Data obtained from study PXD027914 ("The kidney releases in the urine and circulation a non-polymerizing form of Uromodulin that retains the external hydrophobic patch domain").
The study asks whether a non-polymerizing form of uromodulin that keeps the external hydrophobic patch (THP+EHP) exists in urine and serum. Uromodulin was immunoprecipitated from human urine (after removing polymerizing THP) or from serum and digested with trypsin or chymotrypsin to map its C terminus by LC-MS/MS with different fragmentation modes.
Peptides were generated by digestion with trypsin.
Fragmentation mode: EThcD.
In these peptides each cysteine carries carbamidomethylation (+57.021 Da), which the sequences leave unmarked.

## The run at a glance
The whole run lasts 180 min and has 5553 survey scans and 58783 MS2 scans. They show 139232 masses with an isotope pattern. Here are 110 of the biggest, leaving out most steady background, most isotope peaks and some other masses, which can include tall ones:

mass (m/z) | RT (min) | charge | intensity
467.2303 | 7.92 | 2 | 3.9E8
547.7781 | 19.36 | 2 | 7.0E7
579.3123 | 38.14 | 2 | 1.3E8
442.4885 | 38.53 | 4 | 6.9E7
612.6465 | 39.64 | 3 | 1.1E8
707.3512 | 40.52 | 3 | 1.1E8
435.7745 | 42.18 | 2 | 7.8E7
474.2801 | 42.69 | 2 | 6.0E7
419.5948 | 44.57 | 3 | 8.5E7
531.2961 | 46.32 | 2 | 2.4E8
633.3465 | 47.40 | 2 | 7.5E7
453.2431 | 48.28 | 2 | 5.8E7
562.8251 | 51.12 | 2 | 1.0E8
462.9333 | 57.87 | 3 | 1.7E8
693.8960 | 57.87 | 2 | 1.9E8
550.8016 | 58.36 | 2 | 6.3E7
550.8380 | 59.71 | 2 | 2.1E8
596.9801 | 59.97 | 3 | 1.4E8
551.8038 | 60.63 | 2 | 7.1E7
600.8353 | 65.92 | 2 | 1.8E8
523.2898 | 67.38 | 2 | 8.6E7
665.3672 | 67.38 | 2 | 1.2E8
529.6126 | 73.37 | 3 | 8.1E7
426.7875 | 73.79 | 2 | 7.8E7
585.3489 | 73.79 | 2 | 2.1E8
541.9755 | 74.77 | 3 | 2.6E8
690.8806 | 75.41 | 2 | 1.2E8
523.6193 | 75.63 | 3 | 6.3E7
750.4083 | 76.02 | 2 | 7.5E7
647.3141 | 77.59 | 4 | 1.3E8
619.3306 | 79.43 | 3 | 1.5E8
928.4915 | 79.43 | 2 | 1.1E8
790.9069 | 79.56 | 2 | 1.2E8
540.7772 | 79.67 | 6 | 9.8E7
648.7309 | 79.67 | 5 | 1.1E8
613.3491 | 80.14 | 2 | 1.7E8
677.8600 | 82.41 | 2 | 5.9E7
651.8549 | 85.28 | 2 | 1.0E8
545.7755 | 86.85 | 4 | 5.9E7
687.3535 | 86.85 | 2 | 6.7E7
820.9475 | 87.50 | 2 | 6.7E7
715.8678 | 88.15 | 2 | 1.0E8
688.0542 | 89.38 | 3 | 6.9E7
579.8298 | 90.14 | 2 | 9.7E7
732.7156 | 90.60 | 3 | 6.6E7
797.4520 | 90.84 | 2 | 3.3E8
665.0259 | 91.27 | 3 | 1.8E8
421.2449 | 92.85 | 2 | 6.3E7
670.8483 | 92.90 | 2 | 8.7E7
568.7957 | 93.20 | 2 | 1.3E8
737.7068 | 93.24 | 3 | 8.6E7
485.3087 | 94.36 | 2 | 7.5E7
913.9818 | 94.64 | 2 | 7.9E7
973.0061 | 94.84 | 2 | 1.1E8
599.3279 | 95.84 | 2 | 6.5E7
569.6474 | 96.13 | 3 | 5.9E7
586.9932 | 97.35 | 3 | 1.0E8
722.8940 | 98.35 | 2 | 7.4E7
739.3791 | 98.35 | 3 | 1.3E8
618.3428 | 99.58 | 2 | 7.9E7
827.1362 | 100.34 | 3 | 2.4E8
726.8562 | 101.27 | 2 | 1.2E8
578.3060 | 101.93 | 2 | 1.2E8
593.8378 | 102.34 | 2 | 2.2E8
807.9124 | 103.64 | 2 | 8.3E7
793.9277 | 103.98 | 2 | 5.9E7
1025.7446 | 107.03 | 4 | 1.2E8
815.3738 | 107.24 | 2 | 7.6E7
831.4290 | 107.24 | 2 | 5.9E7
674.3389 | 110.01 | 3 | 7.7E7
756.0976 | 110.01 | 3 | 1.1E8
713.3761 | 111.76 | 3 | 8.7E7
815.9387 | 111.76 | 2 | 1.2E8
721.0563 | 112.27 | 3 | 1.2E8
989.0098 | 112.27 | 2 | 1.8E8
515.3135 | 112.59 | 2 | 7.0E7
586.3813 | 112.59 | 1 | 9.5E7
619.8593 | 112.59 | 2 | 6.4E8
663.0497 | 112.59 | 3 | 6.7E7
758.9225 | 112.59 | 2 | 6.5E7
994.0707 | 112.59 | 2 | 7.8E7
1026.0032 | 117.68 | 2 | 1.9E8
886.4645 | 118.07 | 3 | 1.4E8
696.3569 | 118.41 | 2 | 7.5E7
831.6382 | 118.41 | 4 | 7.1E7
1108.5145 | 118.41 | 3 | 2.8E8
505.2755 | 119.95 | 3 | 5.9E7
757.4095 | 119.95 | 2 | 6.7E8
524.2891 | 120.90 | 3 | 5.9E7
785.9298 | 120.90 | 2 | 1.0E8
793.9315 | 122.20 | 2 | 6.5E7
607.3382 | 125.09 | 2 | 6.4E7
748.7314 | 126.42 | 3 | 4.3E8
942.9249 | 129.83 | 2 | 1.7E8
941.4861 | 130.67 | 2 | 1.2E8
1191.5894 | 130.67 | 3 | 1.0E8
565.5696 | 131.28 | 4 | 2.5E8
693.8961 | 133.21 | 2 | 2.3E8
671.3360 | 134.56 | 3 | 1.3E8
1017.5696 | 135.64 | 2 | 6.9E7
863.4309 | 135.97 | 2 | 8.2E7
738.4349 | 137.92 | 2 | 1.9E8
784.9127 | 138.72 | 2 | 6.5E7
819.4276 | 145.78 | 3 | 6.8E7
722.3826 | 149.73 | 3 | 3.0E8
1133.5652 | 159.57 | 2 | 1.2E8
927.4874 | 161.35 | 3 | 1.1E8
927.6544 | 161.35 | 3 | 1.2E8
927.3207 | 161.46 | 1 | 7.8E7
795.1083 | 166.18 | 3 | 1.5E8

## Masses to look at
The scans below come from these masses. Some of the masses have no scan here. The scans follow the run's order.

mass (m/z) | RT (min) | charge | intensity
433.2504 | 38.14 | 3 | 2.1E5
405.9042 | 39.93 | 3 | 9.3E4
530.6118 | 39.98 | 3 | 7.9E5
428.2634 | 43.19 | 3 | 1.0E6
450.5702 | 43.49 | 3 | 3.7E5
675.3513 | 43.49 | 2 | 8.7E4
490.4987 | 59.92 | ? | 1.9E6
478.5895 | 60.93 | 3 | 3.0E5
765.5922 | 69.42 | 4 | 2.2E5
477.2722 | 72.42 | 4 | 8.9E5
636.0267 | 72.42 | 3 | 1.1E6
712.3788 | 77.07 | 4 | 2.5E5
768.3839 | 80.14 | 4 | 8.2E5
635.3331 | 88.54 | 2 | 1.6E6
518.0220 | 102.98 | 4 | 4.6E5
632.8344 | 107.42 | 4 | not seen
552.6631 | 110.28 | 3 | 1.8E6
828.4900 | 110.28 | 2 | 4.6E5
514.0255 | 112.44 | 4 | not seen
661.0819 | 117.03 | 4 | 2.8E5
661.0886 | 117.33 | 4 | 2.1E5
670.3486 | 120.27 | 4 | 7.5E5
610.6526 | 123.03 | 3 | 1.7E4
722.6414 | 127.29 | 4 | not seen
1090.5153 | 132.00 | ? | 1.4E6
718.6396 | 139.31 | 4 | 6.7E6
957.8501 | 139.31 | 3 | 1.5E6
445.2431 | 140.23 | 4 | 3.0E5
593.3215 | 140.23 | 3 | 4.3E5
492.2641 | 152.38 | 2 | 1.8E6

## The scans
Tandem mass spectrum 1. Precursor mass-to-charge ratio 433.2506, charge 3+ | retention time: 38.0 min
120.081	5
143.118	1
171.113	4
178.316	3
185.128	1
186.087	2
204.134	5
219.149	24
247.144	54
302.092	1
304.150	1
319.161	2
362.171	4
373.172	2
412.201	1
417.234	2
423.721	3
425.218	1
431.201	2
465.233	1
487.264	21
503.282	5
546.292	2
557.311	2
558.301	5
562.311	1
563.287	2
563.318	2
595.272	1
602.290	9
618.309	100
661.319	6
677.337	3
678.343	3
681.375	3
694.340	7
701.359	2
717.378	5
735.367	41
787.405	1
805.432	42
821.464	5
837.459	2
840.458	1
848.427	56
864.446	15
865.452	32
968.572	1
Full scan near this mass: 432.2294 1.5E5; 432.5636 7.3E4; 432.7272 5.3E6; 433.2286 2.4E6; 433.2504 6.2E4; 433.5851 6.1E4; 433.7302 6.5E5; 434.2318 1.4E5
Top candidate: ALEKIPAEVEAK
Confidence: probable, 90%
Fragment assignments:
185.13 b2
557.31 y10++
840.46 z8
968.57 c9

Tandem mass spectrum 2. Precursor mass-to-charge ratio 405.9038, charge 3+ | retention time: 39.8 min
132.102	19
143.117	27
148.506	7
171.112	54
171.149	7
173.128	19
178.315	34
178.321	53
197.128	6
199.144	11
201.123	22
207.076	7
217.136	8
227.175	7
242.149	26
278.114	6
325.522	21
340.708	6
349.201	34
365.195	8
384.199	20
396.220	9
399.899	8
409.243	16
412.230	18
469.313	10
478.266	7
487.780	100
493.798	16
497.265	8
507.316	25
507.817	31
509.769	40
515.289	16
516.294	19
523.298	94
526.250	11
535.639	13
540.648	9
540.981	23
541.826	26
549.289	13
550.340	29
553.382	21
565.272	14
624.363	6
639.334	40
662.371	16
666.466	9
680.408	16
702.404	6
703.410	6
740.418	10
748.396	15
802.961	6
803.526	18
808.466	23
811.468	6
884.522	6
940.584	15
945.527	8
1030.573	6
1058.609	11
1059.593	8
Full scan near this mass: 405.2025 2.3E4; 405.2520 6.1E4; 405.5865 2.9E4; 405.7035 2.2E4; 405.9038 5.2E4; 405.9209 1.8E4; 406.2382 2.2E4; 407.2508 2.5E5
Top candidate: GLAPINPQHIR
Confidence: secure, 99%
Fragment assignments:
143.12 a2
171.11 b2
242.15 b3
325.52 y8+++
349.20 y9+++
399.90 precursor-H2O+++
409.24 z3
469.31 c5
487.78 y8++
515.29 z9++
523.30 y9++
680.41 c7
748.40 z6
808.47 c8
945.53 c9
1030.57 z9+H
1058.61 c10

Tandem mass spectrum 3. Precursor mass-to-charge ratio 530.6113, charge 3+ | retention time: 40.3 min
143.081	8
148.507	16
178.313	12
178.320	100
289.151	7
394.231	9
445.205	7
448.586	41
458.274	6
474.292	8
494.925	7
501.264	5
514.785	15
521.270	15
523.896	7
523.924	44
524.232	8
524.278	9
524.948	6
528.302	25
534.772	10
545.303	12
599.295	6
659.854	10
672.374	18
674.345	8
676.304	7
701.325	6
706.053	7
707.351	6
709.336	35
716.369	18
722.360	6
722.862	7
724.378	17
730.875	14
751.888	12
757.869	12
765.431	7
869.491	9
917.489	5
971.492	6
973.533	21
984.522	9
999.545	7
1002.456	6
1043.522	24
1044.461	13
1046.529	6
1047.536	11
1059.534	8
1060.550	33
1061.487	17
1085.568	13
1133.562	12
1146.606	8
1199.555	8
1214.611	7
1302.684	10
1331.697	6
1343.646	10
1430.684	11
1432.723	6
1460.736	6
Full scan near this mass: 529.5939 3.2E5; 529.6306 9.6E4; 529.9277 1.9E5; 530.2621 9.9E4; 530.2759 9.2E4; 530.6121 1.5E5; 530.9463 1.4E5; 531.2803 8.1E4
Top candidate: AAEAGKEISVCVVEK
Confidence: secure, 99%
Fragment assignments:
143.08 b2
289.15 c3
458.27 z4
474.29 y4
545.30 c6
599.30 b12-H2O++
659.85 y12++
674.35 c7
716.37 z13++
722.36 b14++
722.86 b14++ M+1
724.38 y13++
730.88 c14++
751.89 z14++
917.49 z8
973.53 c10
1046.53 z9
1047.54 z9+H
1133.56 c11
1302.68 z12
1331.70 c13
1460.74 c14

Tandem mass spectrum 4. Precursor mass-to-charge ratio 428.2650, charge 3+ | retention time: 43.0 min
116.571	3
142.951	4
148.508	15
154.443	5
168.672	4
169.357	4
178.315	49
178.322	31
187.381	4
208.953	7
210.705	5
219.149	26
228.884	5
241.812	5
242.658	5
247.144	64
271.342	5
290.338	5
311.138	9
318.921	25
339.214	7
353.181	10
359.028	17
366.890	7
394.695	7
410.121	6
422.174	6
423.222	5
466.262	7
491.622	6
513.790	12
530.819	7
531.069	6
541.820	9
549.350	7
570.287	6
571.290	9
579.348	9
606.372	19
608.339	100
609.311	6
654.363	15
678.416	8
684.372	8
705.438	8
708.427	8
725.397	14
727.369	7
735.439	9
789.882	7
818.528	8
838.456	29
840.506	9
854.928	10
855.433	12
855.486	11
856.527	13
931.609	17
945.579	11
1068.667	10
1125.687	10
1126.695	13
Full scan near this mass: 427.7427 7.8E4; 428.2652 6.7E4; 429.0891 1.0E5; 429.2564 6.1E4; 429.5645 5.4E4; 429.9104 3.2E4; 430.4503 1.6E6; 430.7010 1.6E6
Top candidate: IAHLPGVIIHGR
Confidence: secure, 99%
Fragment assignments:
339.21 c3
353.18 z3
366.89 y10+++
466.26 z4
541.82 z10++
549.35 c5
579.35 z5
606.37 c6
678.42 z6
705.44 c7
735.44 z7
818.53 c8
931.61 c9
945.58 z9
1068.67 c10
1125.69 c11
1126.70 c11 M+1

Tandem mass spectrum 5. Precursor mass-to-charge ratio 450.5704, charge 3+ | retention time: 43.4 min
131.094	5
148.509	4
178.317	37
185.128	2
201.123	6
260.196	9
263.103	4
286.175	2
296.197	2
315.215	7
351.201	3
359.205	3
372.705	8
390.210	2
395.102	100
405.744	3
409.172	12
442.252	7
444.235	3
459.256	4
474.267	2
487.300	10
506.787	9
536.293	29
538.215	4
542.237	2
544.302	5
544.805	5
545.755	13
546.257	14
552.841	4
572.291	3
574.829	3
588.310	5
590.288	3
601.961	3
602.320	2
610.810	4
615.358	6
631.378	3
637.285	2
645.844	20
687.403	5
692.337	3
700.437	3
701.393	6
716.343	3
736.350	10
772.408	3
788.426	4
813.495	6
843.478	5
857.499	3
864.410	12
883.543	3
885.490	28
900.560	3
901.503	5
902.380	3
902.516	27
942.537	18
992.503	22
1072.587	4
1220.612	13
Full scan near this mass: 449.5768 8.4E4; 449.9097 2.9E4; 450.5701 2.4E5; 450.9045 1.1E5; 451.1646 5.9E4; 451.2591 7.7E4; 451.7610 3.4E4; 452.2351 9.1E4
Top candidate: FDEEVVQKDIK
Confidence: secure, 99%
Fragment assignments:
131.09 z1
260.20 y2
263.10 b2
359.21 z3
409.17 c3
487.30 z4
536.29 z9++
538.22 c4
544.30 y9++
544.81 y9++ M+1
545.76 b9++
546.26 b9++ M+1
610.81 c10++
615.36 z5
631.38 y5
637.29 c5
736.35 c6
813.50 z7
864.41 c7
942.54 z8
992.50 c8
1072.59 z9+H
1220.61 c10

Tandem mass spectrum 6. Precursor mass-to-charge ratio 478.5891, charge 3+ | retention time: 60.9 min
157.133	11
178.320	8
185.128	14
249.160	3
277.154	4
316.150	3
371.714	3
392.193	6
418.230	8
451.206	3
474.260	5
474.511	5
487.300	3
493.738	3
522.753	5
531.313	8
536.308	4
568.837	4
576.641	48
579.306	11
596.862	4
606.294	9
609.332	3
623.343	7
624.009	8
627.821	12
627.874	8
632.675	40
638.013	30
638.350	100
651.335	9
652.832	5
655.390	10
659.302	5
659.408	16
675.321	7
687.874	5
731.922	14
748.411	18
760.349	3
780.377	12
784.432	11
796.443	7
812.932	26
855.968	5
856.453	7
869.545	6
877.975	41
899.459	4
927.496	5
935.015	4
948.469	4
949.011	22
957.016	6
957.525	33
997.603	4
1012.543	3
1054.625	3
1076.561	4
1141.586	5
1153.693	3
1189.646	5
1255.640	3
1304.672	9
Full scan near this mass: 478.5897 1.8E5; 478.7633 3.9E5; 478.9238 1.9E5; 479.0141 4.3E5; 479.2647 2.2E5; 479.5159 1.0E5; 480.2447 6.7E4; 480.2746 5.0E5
Top candidate: LYELDEAPKLDK
Confidence: secure, 99%
Fragment assignments:
249.16 a2
277.15 b2
487.30 z4
536.31 c4
579.31 y10++
651.34 c5
655.39 z6
780.38 c6
784.43 z7
899.46 z8
948.47 c8
1012.54 z9
1076.56 c9
1141.59 z10
1189.65 c10
1304.67 c11

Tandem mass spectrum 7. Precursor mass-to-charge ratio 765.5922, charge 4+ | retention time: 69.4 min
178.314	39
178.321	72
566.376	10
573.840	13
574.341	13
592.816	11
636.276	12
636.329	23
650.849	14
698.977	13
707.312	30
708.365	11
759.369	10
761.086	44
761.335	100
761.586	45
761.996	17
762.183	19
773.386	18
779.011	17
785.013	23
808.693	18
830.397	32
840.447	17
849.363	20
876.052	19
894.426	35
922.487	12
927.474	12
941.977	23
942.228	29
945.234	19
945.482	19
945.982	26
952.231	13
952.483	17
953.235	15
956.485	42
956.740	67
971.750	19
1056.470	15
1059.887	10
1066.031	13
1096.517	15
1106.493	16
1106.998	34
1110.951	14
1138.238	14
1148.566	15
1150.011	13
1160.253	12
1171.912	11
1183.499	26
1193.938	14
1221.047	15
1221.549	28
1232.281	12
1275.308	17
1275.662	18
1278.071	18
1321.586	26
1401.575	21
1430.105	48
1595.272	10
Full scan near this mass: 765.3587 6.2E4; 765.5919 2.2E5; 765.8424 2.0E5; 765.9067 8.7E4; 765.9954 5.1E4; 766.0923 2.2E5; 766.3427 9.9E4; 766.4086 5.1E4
Top candidate: KGLHINCSGLSSSWDQCYTSAANSCGAK
Confidence: secure, 99%
Fragment assignments:
566.38 c5
592.82 c11++
636.28 y6
636.33 c12++
707.31 y7
761.09 precursor-H2O++++
761.34 b20+++
785.01 b21+++
808.69 b22+++
830.40 c15++
840.45 c7
849.36 z9
894.43 c16++
927.47 c8
971.75 b27+++
1106.49 c19++
1107.00 c19++ M+1
1110.95 z21++
1150.01 c20++
1221.05 c22++
1221.55 c22++ M+1
1278.07 c23++
1321.59 c24++
1430.11 c26++

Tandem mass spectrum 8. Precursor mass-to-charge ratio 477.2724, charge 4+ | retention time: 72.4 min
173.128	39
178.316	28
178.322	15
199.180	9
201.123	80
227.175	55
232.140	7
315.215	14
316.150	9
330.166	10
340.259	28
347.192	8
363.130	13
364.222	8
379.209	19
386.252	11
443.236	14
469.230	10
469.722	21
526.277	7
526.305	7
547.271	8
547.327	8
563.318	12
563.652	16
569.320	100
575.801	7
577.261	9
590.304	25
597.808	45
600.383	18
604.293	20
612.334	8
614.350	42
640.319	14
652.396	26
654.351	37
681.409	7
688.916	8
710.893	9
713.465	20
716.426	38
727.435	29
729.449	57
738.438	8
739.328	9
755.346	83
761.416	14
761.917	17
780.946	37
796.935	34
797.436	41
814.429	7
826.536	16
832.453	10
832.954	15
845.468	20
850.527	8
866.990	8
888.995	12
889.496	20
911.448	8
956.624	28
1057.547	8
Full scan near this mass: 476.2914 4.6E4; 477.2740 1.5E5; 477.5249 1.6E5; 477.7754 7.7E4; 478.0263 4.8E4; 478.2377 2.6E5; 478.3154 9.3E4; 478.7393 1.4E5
Top candidate: SLEEAGIPKDHILTAALK
Confidence: secure, 99%
Fragment assignments:
173.13 a2
199.18 IL-CO internal
201.12 b2
227.18 IL internal
315.22 z3
330.17 b3
347.19 c3
386.25 z4
526.31 y15+++
547.27 c5
547.33 z10++
569.32 y16+++
597.81 c11++
600.38 z6
604.29 c6
652.40 z12++
654.35 c12++
688.92 y13++
710.89 c13++
713.47 z7
716.43 z14++
761.42 c14++
761.92 c14++ M+1
780.95 z15++
796.94 c15++
797.44 c15++ M+1
814.43 c8
832.45 c16++
832.95 c16++ M+1
845.47 z16++
850.53 z8
889.00 c17++
889.50 c17++ M+1
1057.55 c10

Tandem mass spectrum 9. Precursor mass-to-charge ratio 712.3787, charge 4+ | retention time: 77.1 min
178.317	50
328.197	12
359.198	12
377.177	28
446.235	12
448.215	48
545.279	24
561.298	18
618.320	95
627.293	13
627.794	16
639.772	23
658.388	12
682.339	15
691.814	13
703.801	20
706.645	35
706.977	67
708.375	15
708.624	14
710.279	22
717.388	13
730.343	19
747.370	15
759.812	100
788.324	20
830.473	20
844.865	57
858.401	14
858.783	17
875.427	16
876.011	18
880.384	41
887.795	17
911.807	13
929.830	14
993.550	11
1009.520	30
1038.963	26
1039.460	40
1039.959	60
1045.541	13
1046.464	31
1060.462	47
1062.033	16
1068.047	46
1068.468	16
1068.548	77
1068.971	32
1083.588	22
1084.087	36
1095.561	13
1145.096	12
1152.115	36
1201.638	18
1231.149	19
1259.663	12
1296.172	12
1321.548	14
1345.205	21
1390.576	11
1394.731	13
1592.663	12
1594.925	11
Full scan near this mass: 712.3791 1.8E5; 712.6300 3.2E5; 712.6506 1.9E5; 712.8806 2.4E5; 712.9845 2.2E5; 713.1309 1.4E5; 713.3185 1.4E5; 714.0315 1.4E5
Top candidate: VASGNLVTARPIGVLEGVDYHHTGEVR
Confidence: probable, 90%
Fragment assignments:
446.24 c5
545.28 z5
561.30 y5
627.29 z11++
627.79 z11++ M+1
658.39 c7
682.34 z6
691.81 z12++
830.47 c9
876.01 c18++
1009.52 z18++
1083.59 c21++
1084.09 c21++ M+1
1095.56 z20++
1145.10 z21++
1152.12 c22++
1201.64 z22++
1231.15 c24++
1345.21 c26++
1594.93 c16
Probable co-eluting peptide: LLDECVQDCNGDVGLASDR, charge 3, m/z 712.65; its peaks: y3 377.18, y4 448.22, y6 618.32, y7 717.39, b6 730.34, b7 858.40

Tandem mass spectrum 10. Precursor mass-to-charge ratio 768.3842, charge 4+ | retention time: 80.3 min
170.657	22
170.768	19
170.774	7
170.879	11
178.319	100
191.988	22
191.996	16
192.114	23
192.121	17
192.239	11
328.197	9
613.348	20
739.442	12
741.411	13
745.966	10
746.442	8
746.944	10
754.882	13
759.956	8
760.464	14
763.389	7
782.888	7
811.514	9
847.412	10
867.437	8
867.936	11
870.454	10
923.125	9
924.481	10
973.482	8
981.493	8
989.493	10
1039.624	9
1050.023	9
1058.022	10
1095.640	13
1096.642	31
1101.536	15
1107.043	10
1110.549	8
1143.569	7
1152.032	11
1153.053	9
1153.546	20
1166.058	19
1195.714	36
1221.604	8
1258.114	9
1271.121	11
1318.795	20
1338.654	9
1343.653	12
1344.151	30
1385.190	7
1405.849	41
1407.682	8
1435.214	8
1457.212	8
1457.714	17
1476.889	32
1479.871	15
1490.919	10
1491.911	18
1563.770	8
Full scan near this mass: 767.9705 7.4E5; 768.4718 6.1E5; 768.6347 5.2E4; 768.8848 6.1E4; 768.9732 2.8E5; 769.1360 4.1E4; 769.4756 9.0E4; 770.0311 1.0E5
Top candidate: WTNINGVGNHDLAPGEIATHSEAINGQVR
Confidence: secure, 99%
Fragment assignments:
741.41 z7
754.88 z14++
782.89 y15-NH3++
847.41 z25+++
867.44 z17++
867.94 z17++ M+1
870.45 z8
923.13 z27+++
973.48 c9
981.49 z19++
989.49 y19++
1050.02 z20++
1058.02 y20++
1101.54 c21++
1107.04 z21++
1143.57 y22++
1166.06 c22++
1221.60 y24++
1258.11 c24++
1338.65 c12
1343.65 c26++
1344.15 c26++ M+1
1407.68 c27++
1457.21 c28++
1457.71 c28++ M+1
1563.77 c15

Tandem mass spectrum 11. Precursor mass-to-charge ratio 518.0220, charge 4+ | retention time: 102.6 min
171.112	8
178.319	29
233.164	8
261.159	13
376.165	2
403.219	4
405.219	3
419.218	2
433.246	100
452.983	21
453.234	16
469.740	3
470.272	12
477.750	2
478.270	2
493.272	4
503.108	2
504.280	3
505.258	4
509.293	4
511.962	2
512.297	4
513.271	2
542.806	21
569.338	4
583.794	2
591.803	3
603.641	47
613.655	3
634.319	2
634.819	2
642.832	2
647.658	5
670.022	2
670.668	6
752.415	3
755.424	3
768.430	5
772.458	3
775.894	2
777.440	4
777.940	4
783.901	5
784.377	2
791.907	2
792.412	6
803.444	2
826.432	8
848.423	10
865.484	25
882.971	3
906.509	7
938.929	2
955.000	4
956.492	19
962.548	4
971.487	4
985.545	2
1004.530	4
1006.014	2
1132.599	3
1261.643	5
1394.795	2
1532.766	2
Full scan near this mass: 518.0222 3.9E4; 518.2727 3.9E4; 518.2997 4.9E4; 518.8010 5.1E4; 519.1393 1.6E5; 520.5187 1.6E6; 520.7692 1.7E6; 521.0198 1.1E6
Top candidate: LFPEWLTIDERPHLM(+15.99)R
Confidence: uncertain, 40%
Also possible: LFPEWLTLDERPHLM(+15.99)R (uncertain, 40%); IFPEWLTLDERPHLM(+15.99)R (outside chance, 15%)
Fragment assignments for the leading candidate:
233.16 a2
261.16 b2
405.22 z6++
419.22 z3
452.98 y14++++
453.23 y14++++ M+1
469.74 z7++
477.75 y7++
504.28 c4
583.79 z9++
591.80 y9++
603.64 y14+++
634.32 z10++
634.82 z10++ M+1
783.90 z12++
791.91 y12++
803.44 c6
826.43 c13++
848.42 z13++
882.97 c14++
956.49 c15++
1132.60 c9
1261.64 c10

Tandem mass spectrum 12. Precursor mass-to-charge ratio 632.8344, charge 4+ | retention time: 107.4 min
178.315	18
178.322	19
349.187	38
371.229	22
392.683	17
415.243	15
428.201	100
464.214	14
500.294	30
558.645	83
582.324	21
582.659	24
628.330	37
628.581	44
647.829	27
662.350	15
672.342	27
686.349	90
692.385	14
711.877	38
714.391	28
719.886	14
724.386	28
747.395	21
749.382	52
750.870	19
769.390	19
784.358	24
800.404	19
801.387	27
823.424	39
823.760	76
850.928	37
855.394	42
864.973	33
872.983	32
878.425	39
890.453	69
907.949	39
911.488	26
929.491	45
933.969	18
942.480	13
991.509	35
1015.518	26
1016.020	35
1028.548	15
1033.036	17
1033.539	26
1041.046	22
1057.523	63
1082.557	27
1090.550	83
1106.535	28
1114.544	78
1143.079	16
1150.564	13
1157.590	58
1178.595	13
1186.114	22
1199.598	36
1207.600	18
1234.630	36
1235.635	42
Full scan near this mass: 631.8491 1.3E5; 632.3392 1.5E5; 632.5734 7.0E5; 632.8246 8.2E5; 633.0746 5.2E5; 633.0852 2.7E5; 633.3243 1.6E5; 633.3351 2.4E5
Top candidate: RAGPTDGEAPIEVDGLILDPISHR
Confidence: probable, 90%
Fragment assignments:
392.68 b8++
428.20 b9++
500.29 c5
558.65 y15+++
582.32 y16+++
582.66 y16+++ M+1
628.33 precursor-H2O++++
628.58 precursor-NH3++++
672.34 c7
784.36 b8
801.39 c8
855.39 b9
864.97 z16++
872.98 y16++
911.49 c18++
929.49 z17++
1015.52 z19++
1016.02 z19++ M+1
1082.56 c11
1143.08 z22++
1178.60 z23++
1186.11 c23++

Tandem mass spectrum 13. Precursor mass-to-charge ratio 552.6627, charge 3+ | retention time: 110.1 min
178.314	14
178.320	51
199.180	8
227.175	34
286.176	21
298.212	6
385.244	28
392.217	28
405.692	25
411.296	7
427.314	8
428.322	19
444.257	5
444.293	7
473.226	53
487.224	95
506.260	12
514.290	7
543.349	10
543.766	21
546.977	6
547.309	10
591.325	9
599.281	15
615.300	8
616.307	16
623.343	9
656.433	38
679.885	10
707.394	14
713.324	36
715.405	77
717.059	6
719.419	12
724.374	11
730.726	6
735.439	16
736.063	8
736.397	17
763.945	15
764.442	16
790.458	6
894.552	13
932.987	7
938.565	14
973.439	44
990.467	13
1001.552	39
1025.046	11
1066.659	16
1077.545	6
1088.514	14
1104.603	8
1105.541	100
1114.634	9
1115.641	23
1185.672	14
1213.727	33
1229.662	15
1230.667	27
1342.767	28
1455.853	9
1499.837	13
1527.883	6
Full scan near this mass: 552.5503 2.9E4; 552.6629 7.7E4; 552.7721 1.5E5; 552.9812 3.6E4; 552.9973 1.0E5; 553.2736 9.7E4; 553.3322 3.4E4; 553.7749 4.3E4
Top candidate: IIAIDINPAKFEIAK
Confidence: secure, 99%
Fragment assignments:
199.18 a2
227.18 b2
298.21 b3
411.30 b4
427.31 c4-H
428.32 c4
444.26 z4
543.35 c5
591.33 z5
623.34 y11++
656.43 c6
679.89 y12++
707.39 z13++
715.41 y13++
719.42 z6
735.44 y6
763.95 c14++
764.44 c14++ M+1
790.46 z7
938.57 c9
1001.55 z9
1066.66 c10
1114.63 z10
1115.64 z10+H
1213.73 c11
1229.66 z11
1230.67 z11+H
1342.77 c12
1455.85 c13
1527.88 z14+H

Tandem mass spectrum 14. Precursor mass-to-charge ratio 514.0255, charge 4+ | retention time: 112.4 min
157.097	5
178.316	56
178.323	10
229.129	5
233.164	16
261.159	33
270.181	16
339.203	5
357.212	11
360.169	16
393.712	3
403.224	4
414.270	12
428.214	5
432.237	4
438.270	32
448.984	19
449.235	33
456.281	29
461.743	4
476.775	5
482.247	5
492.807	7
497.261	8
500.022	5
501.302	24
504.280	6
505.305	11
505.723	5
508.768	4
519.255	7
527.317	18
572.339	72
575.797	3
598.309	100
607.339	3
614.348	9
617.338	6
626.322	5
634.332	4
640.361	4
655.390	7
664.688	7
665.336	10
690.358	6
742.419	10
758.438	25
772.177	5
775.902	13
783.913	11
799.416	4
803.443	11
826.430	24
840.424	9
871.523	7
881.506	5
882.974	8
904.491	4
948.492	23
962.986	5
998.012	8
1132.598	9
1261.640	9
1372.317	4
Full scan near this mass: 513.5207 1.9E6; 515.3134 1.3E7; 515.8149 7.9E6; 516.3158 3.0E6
Top candidate: LFPEWLTIDERPHLMR
Confidence: uncertain, 40%
Also possible: LFPEWLTLDERPHLMR (uncertain, 40%); IFPEWLTLDERPHLMR (outside chance, 15%)
Fragment assignments for the leading candidate:
233.16 a2
261.16 b2
403.22 z3
448.98 y14++++
449.24 y14++++ M+1
461.74 z7++
504.28 c4
519.26 z8++
575.80 z9++
598.31 y14+++
626.32 z10++
634.33 y10++
690.36 c5
775.90 z12++
783.91 y12++
803.44 c6
826.43 c13++
840.42 z13++
882.97 c14++
904.49 c7
948.49 c15++
1132.60 c9
1261.64 c10

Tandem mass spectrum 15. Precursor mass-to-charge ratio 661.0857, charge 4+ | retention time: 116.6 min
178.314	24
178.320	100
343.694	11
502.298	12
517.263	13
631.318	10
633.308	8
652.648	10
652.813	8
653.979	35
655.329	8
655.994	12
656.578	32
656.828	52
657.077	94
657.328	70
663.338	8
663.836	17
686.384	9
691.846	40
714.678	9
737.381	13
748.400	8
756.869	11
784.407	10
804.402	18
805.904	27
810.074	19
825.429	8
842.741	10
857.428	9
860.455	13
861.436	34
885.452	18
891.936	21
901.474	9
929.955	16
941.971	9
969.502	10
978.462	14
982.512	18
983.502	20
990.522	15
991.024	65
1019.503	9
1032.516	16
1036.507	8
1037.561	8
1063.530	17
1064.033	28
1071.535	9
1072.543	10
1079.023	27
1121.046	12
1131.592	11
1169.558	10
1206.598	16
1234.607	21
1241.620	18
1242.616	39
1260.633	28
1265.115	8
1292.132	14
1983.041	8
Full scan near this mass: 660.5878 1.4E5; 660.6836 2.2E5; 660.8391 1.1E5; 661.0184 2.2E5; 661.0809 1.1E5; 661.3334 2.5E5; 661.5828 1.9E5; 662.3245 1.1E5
Top candidate: VDGIDMIVDGHRGEVFTNPSDVLR
Confidence: probable, 90%
Fragment assignments:
343.69 y6++
502.30 y4
517.26 c5
652.65 b18+++
656.58 precursor-H2O++++
656.83 precursor-NH3++++
657.08 precursor-NH3++++ M+1
657.33 precursor-NH3++++ M+2
663.34 c12++
686.38 y6
691.85 c13++
737.38 z13++
784.41 z7
804.40 z22+++
805.90 c15++
842.74 z23+++
860.46 c8
885.45 z8
891.94 z16++
901.47 y8
929.96 c17++
978.46 b18++
1063.53 z19++
1064.03 z19++ M+1
1071.54 y19++
1079.02 c20++
1121.05 z20++
1131.59 z10
1169.56 c11
1242.62 c23++
1260.63 z11

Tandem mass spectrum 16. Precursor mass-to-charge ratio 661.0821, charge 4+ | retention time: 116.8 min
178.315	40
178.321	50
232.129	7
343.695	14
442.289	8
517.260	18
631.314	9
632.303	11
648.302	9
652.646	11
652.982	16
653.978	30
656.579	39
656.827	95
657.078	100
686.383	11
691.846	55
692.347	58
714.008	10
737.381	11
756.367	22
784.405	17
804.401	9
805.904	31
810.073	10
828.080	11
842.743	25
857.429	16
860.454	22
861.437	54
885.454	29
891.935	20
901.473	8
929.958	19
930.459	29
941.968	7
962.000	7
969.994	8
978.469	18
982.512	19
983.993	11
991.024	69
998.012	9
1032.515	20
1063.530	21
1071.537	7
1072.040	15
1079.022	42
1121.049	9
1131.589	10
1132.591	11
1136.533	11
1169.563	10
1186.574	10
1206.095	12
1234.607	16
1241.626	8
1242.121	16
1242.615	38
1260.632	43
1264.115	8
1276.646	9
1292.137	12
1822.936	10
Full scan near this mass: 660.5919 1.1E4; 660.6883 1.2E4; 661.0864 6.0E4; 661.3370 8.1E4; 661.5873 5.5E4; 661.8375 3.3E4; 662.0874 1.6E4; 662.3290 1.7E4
The same precursor as scan 15 and at about the same time. Recurring here: that scan's z10, z11, z13++, z16++, z19++, z20++, z22+++ and z23+++.
Top candidate: VDGIDMIVDGHRGEVFTNPSDVLR
Confidence: secure, 99%
Fragment assignments:
232.13 c2
343.70 y6++
517.26 c5
648.30 c6
652.65 b18+++
652.98 b18+++ M+1
656.58 precursor-H2O++++
656.83 precursor-NH3++++
657.08 precursor-NH3++++ M+1
686.38 y6
691.85 c13++
692.35 c13++ M+1
714.01 b20+++
737.38 z13++
756.37 c14++
784.41 z7
804.40 z22+++
805.90 c15++
842.74 z23+++
860.45 c8
885.45 z8
891.94 z16++
901.47 y8
929.96 c17++
930.46 c17++ M+1
978.47 b18++
998.01 z18++
1063.53 z19++
1071.54 y19++
1072.04 y19++ M+1
1079.02 c20++
1121.05 z20++
1131.59 z10
1132.59 z10 M+1
1136.53 c21++
1169.56 c11
1206.10 z22++
1242.62 c23++
1260.63 z11
1276.65 y11

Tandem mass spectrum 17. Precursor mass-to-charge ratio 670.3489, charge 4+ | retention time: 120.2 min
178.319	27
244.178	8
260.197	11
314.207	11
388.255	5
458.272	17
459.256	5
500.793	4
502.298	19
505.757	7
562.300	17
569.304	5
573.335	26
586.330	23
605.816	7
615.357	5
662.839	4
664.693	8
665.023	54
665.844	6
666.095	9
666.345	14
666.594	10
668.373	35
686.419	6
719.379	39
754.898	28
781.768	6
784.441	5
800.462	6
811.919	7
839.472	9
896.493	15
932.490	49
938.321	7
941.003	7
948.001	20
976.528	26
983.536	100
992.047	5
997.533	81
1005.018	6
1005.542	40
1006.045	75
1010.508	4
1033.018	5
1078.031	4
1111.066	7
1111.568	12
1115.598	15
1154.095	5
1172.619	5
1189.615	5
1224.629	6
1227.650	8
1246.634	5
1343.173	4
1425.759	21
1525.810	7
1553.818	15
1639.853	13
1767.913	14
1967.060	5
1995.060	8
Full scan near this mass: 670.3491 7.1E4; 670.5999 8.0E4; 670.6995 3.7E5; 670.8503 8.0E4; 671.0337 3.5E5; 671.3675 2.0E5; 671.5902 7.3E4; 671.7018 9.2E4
Top candidate: QALERFPDQEVAAHLGEVLWANGK
Confidence: probable, 90%
Fragment assignments:
459.26 c4
615.36 c5
665.84 c11++
666.10 precursor-NH3++++
666.35 precursor-NH3++++ M+1
666.59 precursor-NH3++++ M+2
1033.02 z19++
1111.07 z20++
1111.57 z20++ M+1
1154.10 c20++
1189.62 c21++
1246.63 c22++
Probable co-eluting peptide: VQVNQVPGGMISNLANQLK, charge 3, m/z 670.70; its peaks: y2 260.20, y3 388.26, y4 502.30, b5 569.30, y5 573.34, b6 668.37, y6 686.42, y7 800.46, b10 1010.51

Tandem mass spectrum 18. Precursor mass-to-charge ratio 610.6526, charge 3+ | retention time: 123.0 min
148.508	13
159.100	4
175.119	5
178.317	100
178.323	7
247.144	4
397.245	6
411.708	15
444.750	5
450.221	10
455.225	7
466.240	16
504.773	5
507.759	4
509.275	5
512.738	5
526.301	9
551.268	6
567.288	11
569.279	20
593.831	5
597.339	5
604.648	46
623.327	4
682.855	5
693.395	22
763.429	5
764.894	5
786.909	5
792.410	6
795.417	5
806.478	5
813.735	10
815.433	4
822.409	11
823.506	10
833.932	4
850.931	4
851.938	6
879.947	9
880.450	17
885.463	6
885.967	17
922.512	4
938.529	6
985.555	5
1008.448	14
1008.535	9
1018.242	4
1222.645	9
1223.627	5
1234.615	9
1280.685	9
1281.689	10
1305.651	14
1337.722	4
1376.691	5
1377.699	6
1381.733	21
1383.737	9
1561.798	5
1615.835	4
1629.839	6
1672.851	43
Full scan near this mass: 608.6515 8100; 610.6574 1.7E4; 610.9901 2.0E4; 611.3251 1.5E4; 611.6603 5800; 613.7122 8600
Top candidate: FVVYALLDSPSATGAYR
Confidence: secure, 99%
Fragment assignments:
159.10 z1
175.12 y1
247.14 b2
411.71 y8++
450.22 z4
455.23 y9++
466.24 y4
509.28 b4
512.74 y10++
526.30 c4
551.27 z5
567.29 y5
569.28 y11++
597.34 c5
604.65 precursor-H2O+++
693.40 b6
792.41 y15++
806.48 b7
822.41 y8
823.51 c7
833.93 z16++
938.53 c8
1008.45 z10
1008.54 b9
1234.62 z12
1280.69 c12
1281.69 c12 M+1
1305.65 z13
1381.73 c13
1672.85 c16

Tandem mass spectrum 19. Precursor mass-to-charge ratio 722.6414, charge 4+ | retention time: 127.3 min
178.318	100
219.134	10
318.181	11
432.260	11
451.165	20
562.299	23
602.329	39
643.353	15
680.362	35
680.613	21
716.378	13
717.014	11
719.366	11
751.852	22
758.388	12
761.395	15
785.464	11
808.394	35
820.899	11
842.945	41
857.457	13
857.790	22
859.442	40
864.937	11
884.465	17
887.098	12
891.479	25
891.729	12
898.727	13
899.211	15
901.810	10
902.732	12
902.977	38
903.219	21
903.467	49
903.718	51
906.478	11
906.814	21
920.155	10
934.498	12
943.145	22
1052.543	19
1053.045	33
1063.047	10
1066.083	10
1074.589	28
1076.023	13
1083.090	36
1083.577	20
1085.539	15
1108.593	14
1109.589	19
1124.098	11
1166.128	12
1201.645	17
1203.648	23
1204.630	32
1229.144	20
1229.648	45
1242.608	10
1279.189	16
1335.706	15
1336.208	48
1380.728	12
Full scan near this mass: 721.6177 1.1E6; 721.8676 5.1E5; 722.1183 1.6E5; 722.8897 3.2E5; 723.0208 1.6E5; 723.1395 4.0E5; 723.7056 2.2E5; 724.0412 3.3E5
Top candidate: AVFPNPDHVLLPGM(+15.99)FVHAQLLAGVNSK
Confidence: secure, 98%
Fragment assignments:
219.13 z2+H
318.18 b3
432.26 c4
562.30 y16+++
602.33 b11++
643.35 c6
758.39 c7
761.40 c14++
785.46 z8
842.95 y16++
857.46 y24+++
857.79 y24+++ M+1
884.47 c16++
891.48 z17++
906.48 y25+++
906.81 y25+++ M+1
920.16 c26+++
1052.54 c19++
1053.05 c19++ M+1
1066.08 z20++
1203.65 b11
1229.14 z23++
1229.65 c23++
1279.19 c24++
1336.21 c25++

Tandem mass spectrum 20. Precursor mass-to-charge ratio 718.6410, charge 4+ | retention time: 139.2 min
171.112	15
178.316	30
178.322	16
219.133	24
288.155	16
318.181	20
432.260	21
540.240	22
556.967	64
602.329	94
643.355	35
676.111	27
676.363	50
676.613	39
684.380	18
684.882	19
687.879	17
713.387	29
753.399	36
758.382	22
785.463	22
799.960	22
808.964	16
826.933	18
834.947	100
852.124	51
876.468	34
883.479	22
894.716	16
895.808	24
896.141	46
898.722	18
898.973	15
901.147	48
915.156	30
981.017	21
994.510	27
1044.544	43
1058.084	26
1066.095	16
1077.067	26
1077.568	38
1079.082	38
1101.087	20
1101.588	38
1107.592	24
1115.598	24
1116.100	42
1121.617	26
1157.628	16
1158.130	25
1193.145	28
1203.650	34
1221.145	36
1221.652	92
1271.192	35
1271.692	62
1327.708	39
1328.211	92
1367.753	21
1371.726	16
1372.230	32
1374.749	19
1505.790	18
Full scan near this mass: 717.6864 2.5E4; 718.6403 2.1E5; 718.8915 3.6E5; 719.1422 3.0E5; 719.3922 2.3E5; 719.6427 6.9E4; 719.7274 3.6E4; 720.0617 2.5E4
Relative to scan 19, this peptide measures about 16.00 Da lighter. Recurring here: that scan's b3, b11, b11++, c4, c6, c7 and z8. Shifted by that mass, divided by the ion's charge: scan 19's c14++ to 753.40, c16++ to 876.47, c19++ to 1044.54, c23++ to 1221.65, c24++ to 1271.19.
Top candidate: AVFPNPDHVLLPGMFVHAQLLAGVNSK
Confidence: secure, 99%
Fragment assignments:
171.11 b2
219.13 z2+H
318.18 b3
432.26 c4
556.97 y16+++
602.33 b11++
643.36 c6
676.11 y25++++
676.36 y25++++ M+1
676.61 y25++++ M+2
684.38 z13++
684.88 z13++ M+1
687.88 c13++
753.40 c14++
758.38 c7
785.46 z8
826.93 c15++
834.95 y16++
852.12 y24+++
876.47 c16++
883.48 z17++
895.81 z25+++
896.14 z25+++ M+1
901.15 y25+++
994.51 c9
1044.54 c19++
1058.08 z20++
1066.10 y20++
1101.09 c20++
1101.59 c20++ M+1
1107.59 c10
1115.60 z21++
1116.10 z21++ M+1
1121.62 z11
1157.63 c21++
1158.13 c21++ M+1
1193.15 c22++
1203.65 b11
1221.15 z23++
1221.65 c23++
1271.19 c24++
1271.69 c24++ M+1
1328.21 c25++
1367.75 z13
1371.73 c26++
1372.23 c26++ M+1
1374.75 c13
1505.79 c14

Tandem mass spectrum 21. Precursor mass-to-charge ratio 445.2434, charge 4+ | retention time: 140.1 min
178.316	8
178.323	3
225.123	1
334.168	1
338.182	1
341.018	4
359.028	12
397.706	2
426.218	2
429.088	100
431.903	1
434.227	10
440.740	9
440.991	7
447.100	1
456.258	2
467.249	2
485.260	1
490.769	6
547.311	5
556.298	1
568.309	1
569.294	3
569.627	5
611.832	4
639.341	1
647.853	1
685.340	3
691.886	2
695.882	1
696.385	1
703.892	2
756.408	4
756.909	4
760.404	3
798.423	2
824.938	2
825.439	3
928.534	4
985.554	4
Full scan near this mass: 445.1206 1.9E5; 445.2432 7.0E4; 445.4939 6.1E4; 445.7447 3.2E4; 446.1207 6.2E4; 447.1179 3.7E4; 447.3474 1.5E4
Top candidate: ELEIAELLGFLHEHK
Confidence: secure, 99%
Fragment assignments:
225.12 b2-H2O
397.71 z6++
426.22 z7++
431.90 y11+++
434.23 y7++
440.74 precursor-H2O++++
440.99 precursor-H2O++++ M+1
467.25 b4-H2O
485.26 b4
490.77 y8++
547.31 y9++
556.30 b5
611.83 y10++
639.34 z11++
685.34 b6
691.89 c12++
695.88 z12++
696.39 z12++ M+1
703.89 y12++
756.41 c13++
756.91 c13++ M+1
760.40 z13++
798.42 b7
824.94 c14++
825.44 c14++ M+1
928.53 c8
985.55 c9

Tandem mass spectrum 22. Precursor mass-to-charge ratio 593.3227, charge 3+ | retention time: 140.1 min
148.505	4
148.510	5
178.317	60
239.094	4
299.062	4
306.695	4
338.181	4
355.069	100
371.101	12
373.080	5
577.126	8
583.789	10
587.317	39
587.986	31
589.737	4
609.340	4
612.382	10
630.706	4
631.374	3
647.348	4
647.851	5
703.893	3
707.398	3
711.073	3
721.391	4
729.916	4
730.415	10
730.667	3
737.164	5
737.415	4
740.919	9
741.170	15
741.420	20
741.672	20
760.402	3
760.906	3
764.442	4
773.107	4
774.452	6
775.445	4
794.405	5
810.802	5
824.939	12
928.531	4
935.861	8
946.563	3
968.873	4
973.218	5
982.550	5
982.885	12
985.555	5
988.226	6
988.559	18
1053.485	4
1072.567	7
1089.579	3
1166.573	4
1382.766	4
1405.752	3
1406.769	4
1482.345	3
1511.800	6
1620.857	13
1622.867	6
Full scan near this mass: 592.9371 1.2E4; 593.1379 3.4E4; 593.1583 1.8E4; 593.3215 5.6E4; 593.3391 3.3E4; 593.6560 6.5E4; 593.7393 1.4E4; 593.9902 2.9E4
The same neutral mass as scan 21, at another charge and at about the same time. The peaks in common include scan 21's c8, c9, c14++, y12++ and z13++.
Top candidate: ELEIAELLGFLHEHK
Confidence: probable, 90%
Fragment assignments:
587.32 precursor-H2O+++
703.89 y12++
760.40 z13++
760.91 z13++ M+1
794.41 z6
824.94 c14++
928.53 c8
985.56 c9
1382.77 c12
1406.77 y12
1511.80 c13

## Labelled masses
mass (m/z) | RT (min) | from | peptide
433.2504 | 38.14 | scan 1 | ALEKIPAEVEAK
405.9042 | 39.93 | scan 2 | GLAPINPQHIR
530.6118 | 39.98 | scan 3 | AAEAGKEISVCVVEK
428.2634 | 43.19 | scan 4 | IAHLPGVIIHGR
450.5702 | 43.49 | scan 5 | FDEEVVQKDIK
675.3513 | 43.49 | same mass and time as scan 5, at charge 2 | FDEEVVQKDIK
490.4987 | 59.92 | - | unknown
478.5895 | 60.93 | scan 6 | LYELDEAPKLDK
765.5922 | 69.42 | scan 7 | KGLHINCSGLSSSWDQCYTSAANSCGAK
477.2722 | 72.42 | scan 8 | SLEEAGIPKDHILTAALK
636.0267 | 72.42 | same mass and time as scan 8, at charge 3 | SLEEAGIPKDHILTAALK
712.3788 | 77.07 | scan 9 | VASGNLVTARPIGVLEGVDYHHTGEVR
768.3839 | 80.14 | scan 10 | WTNINGVGNHDLAPGEIATHSEAINGQVR
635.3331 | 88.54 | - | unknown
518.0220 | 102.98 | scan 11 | LFPEWLTIDERPHLM(+15.99)R (I or L uncertain)
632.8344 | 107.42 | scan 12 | RAGPTDGEAPIEVDGLILDPISHR
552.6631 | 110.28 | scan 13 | IIAIDINPAKFEIAK
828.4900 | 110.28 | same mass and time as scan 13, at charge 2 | IIAIDINPAKFEIAK
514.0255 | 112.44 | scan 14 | LFPEWLTIDERPHLMR (I or L uncertain)
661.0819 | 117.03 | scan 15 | VDGIDMIVDGHRGEVFTNPSDVLR
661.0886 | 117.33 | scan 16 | VDGIDMIVDGHRGEVFTNPSDVLR
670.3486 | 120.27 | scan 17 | QALERFPDQEVAAHLGEVLWANGK
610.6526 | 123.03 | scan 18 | FVVYALLDSPSATGAYR
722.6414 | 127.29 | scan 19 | AVFPNPDHVLLPGM(+15.99)FVHAQLLAGVNSK
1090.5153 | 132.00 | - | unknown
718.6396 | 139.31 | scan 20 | AVFPNPDHVLLPGMFVHAQLLAGVNSK
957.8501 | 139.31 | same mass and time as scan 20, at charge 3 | AVFPNPDHVLLPGMFVHAQLLAGVNSK
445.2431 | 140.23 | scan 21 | ELEIAELLGFLHEHK
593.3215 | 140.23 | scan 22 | ELEIAELLGFLHEHK
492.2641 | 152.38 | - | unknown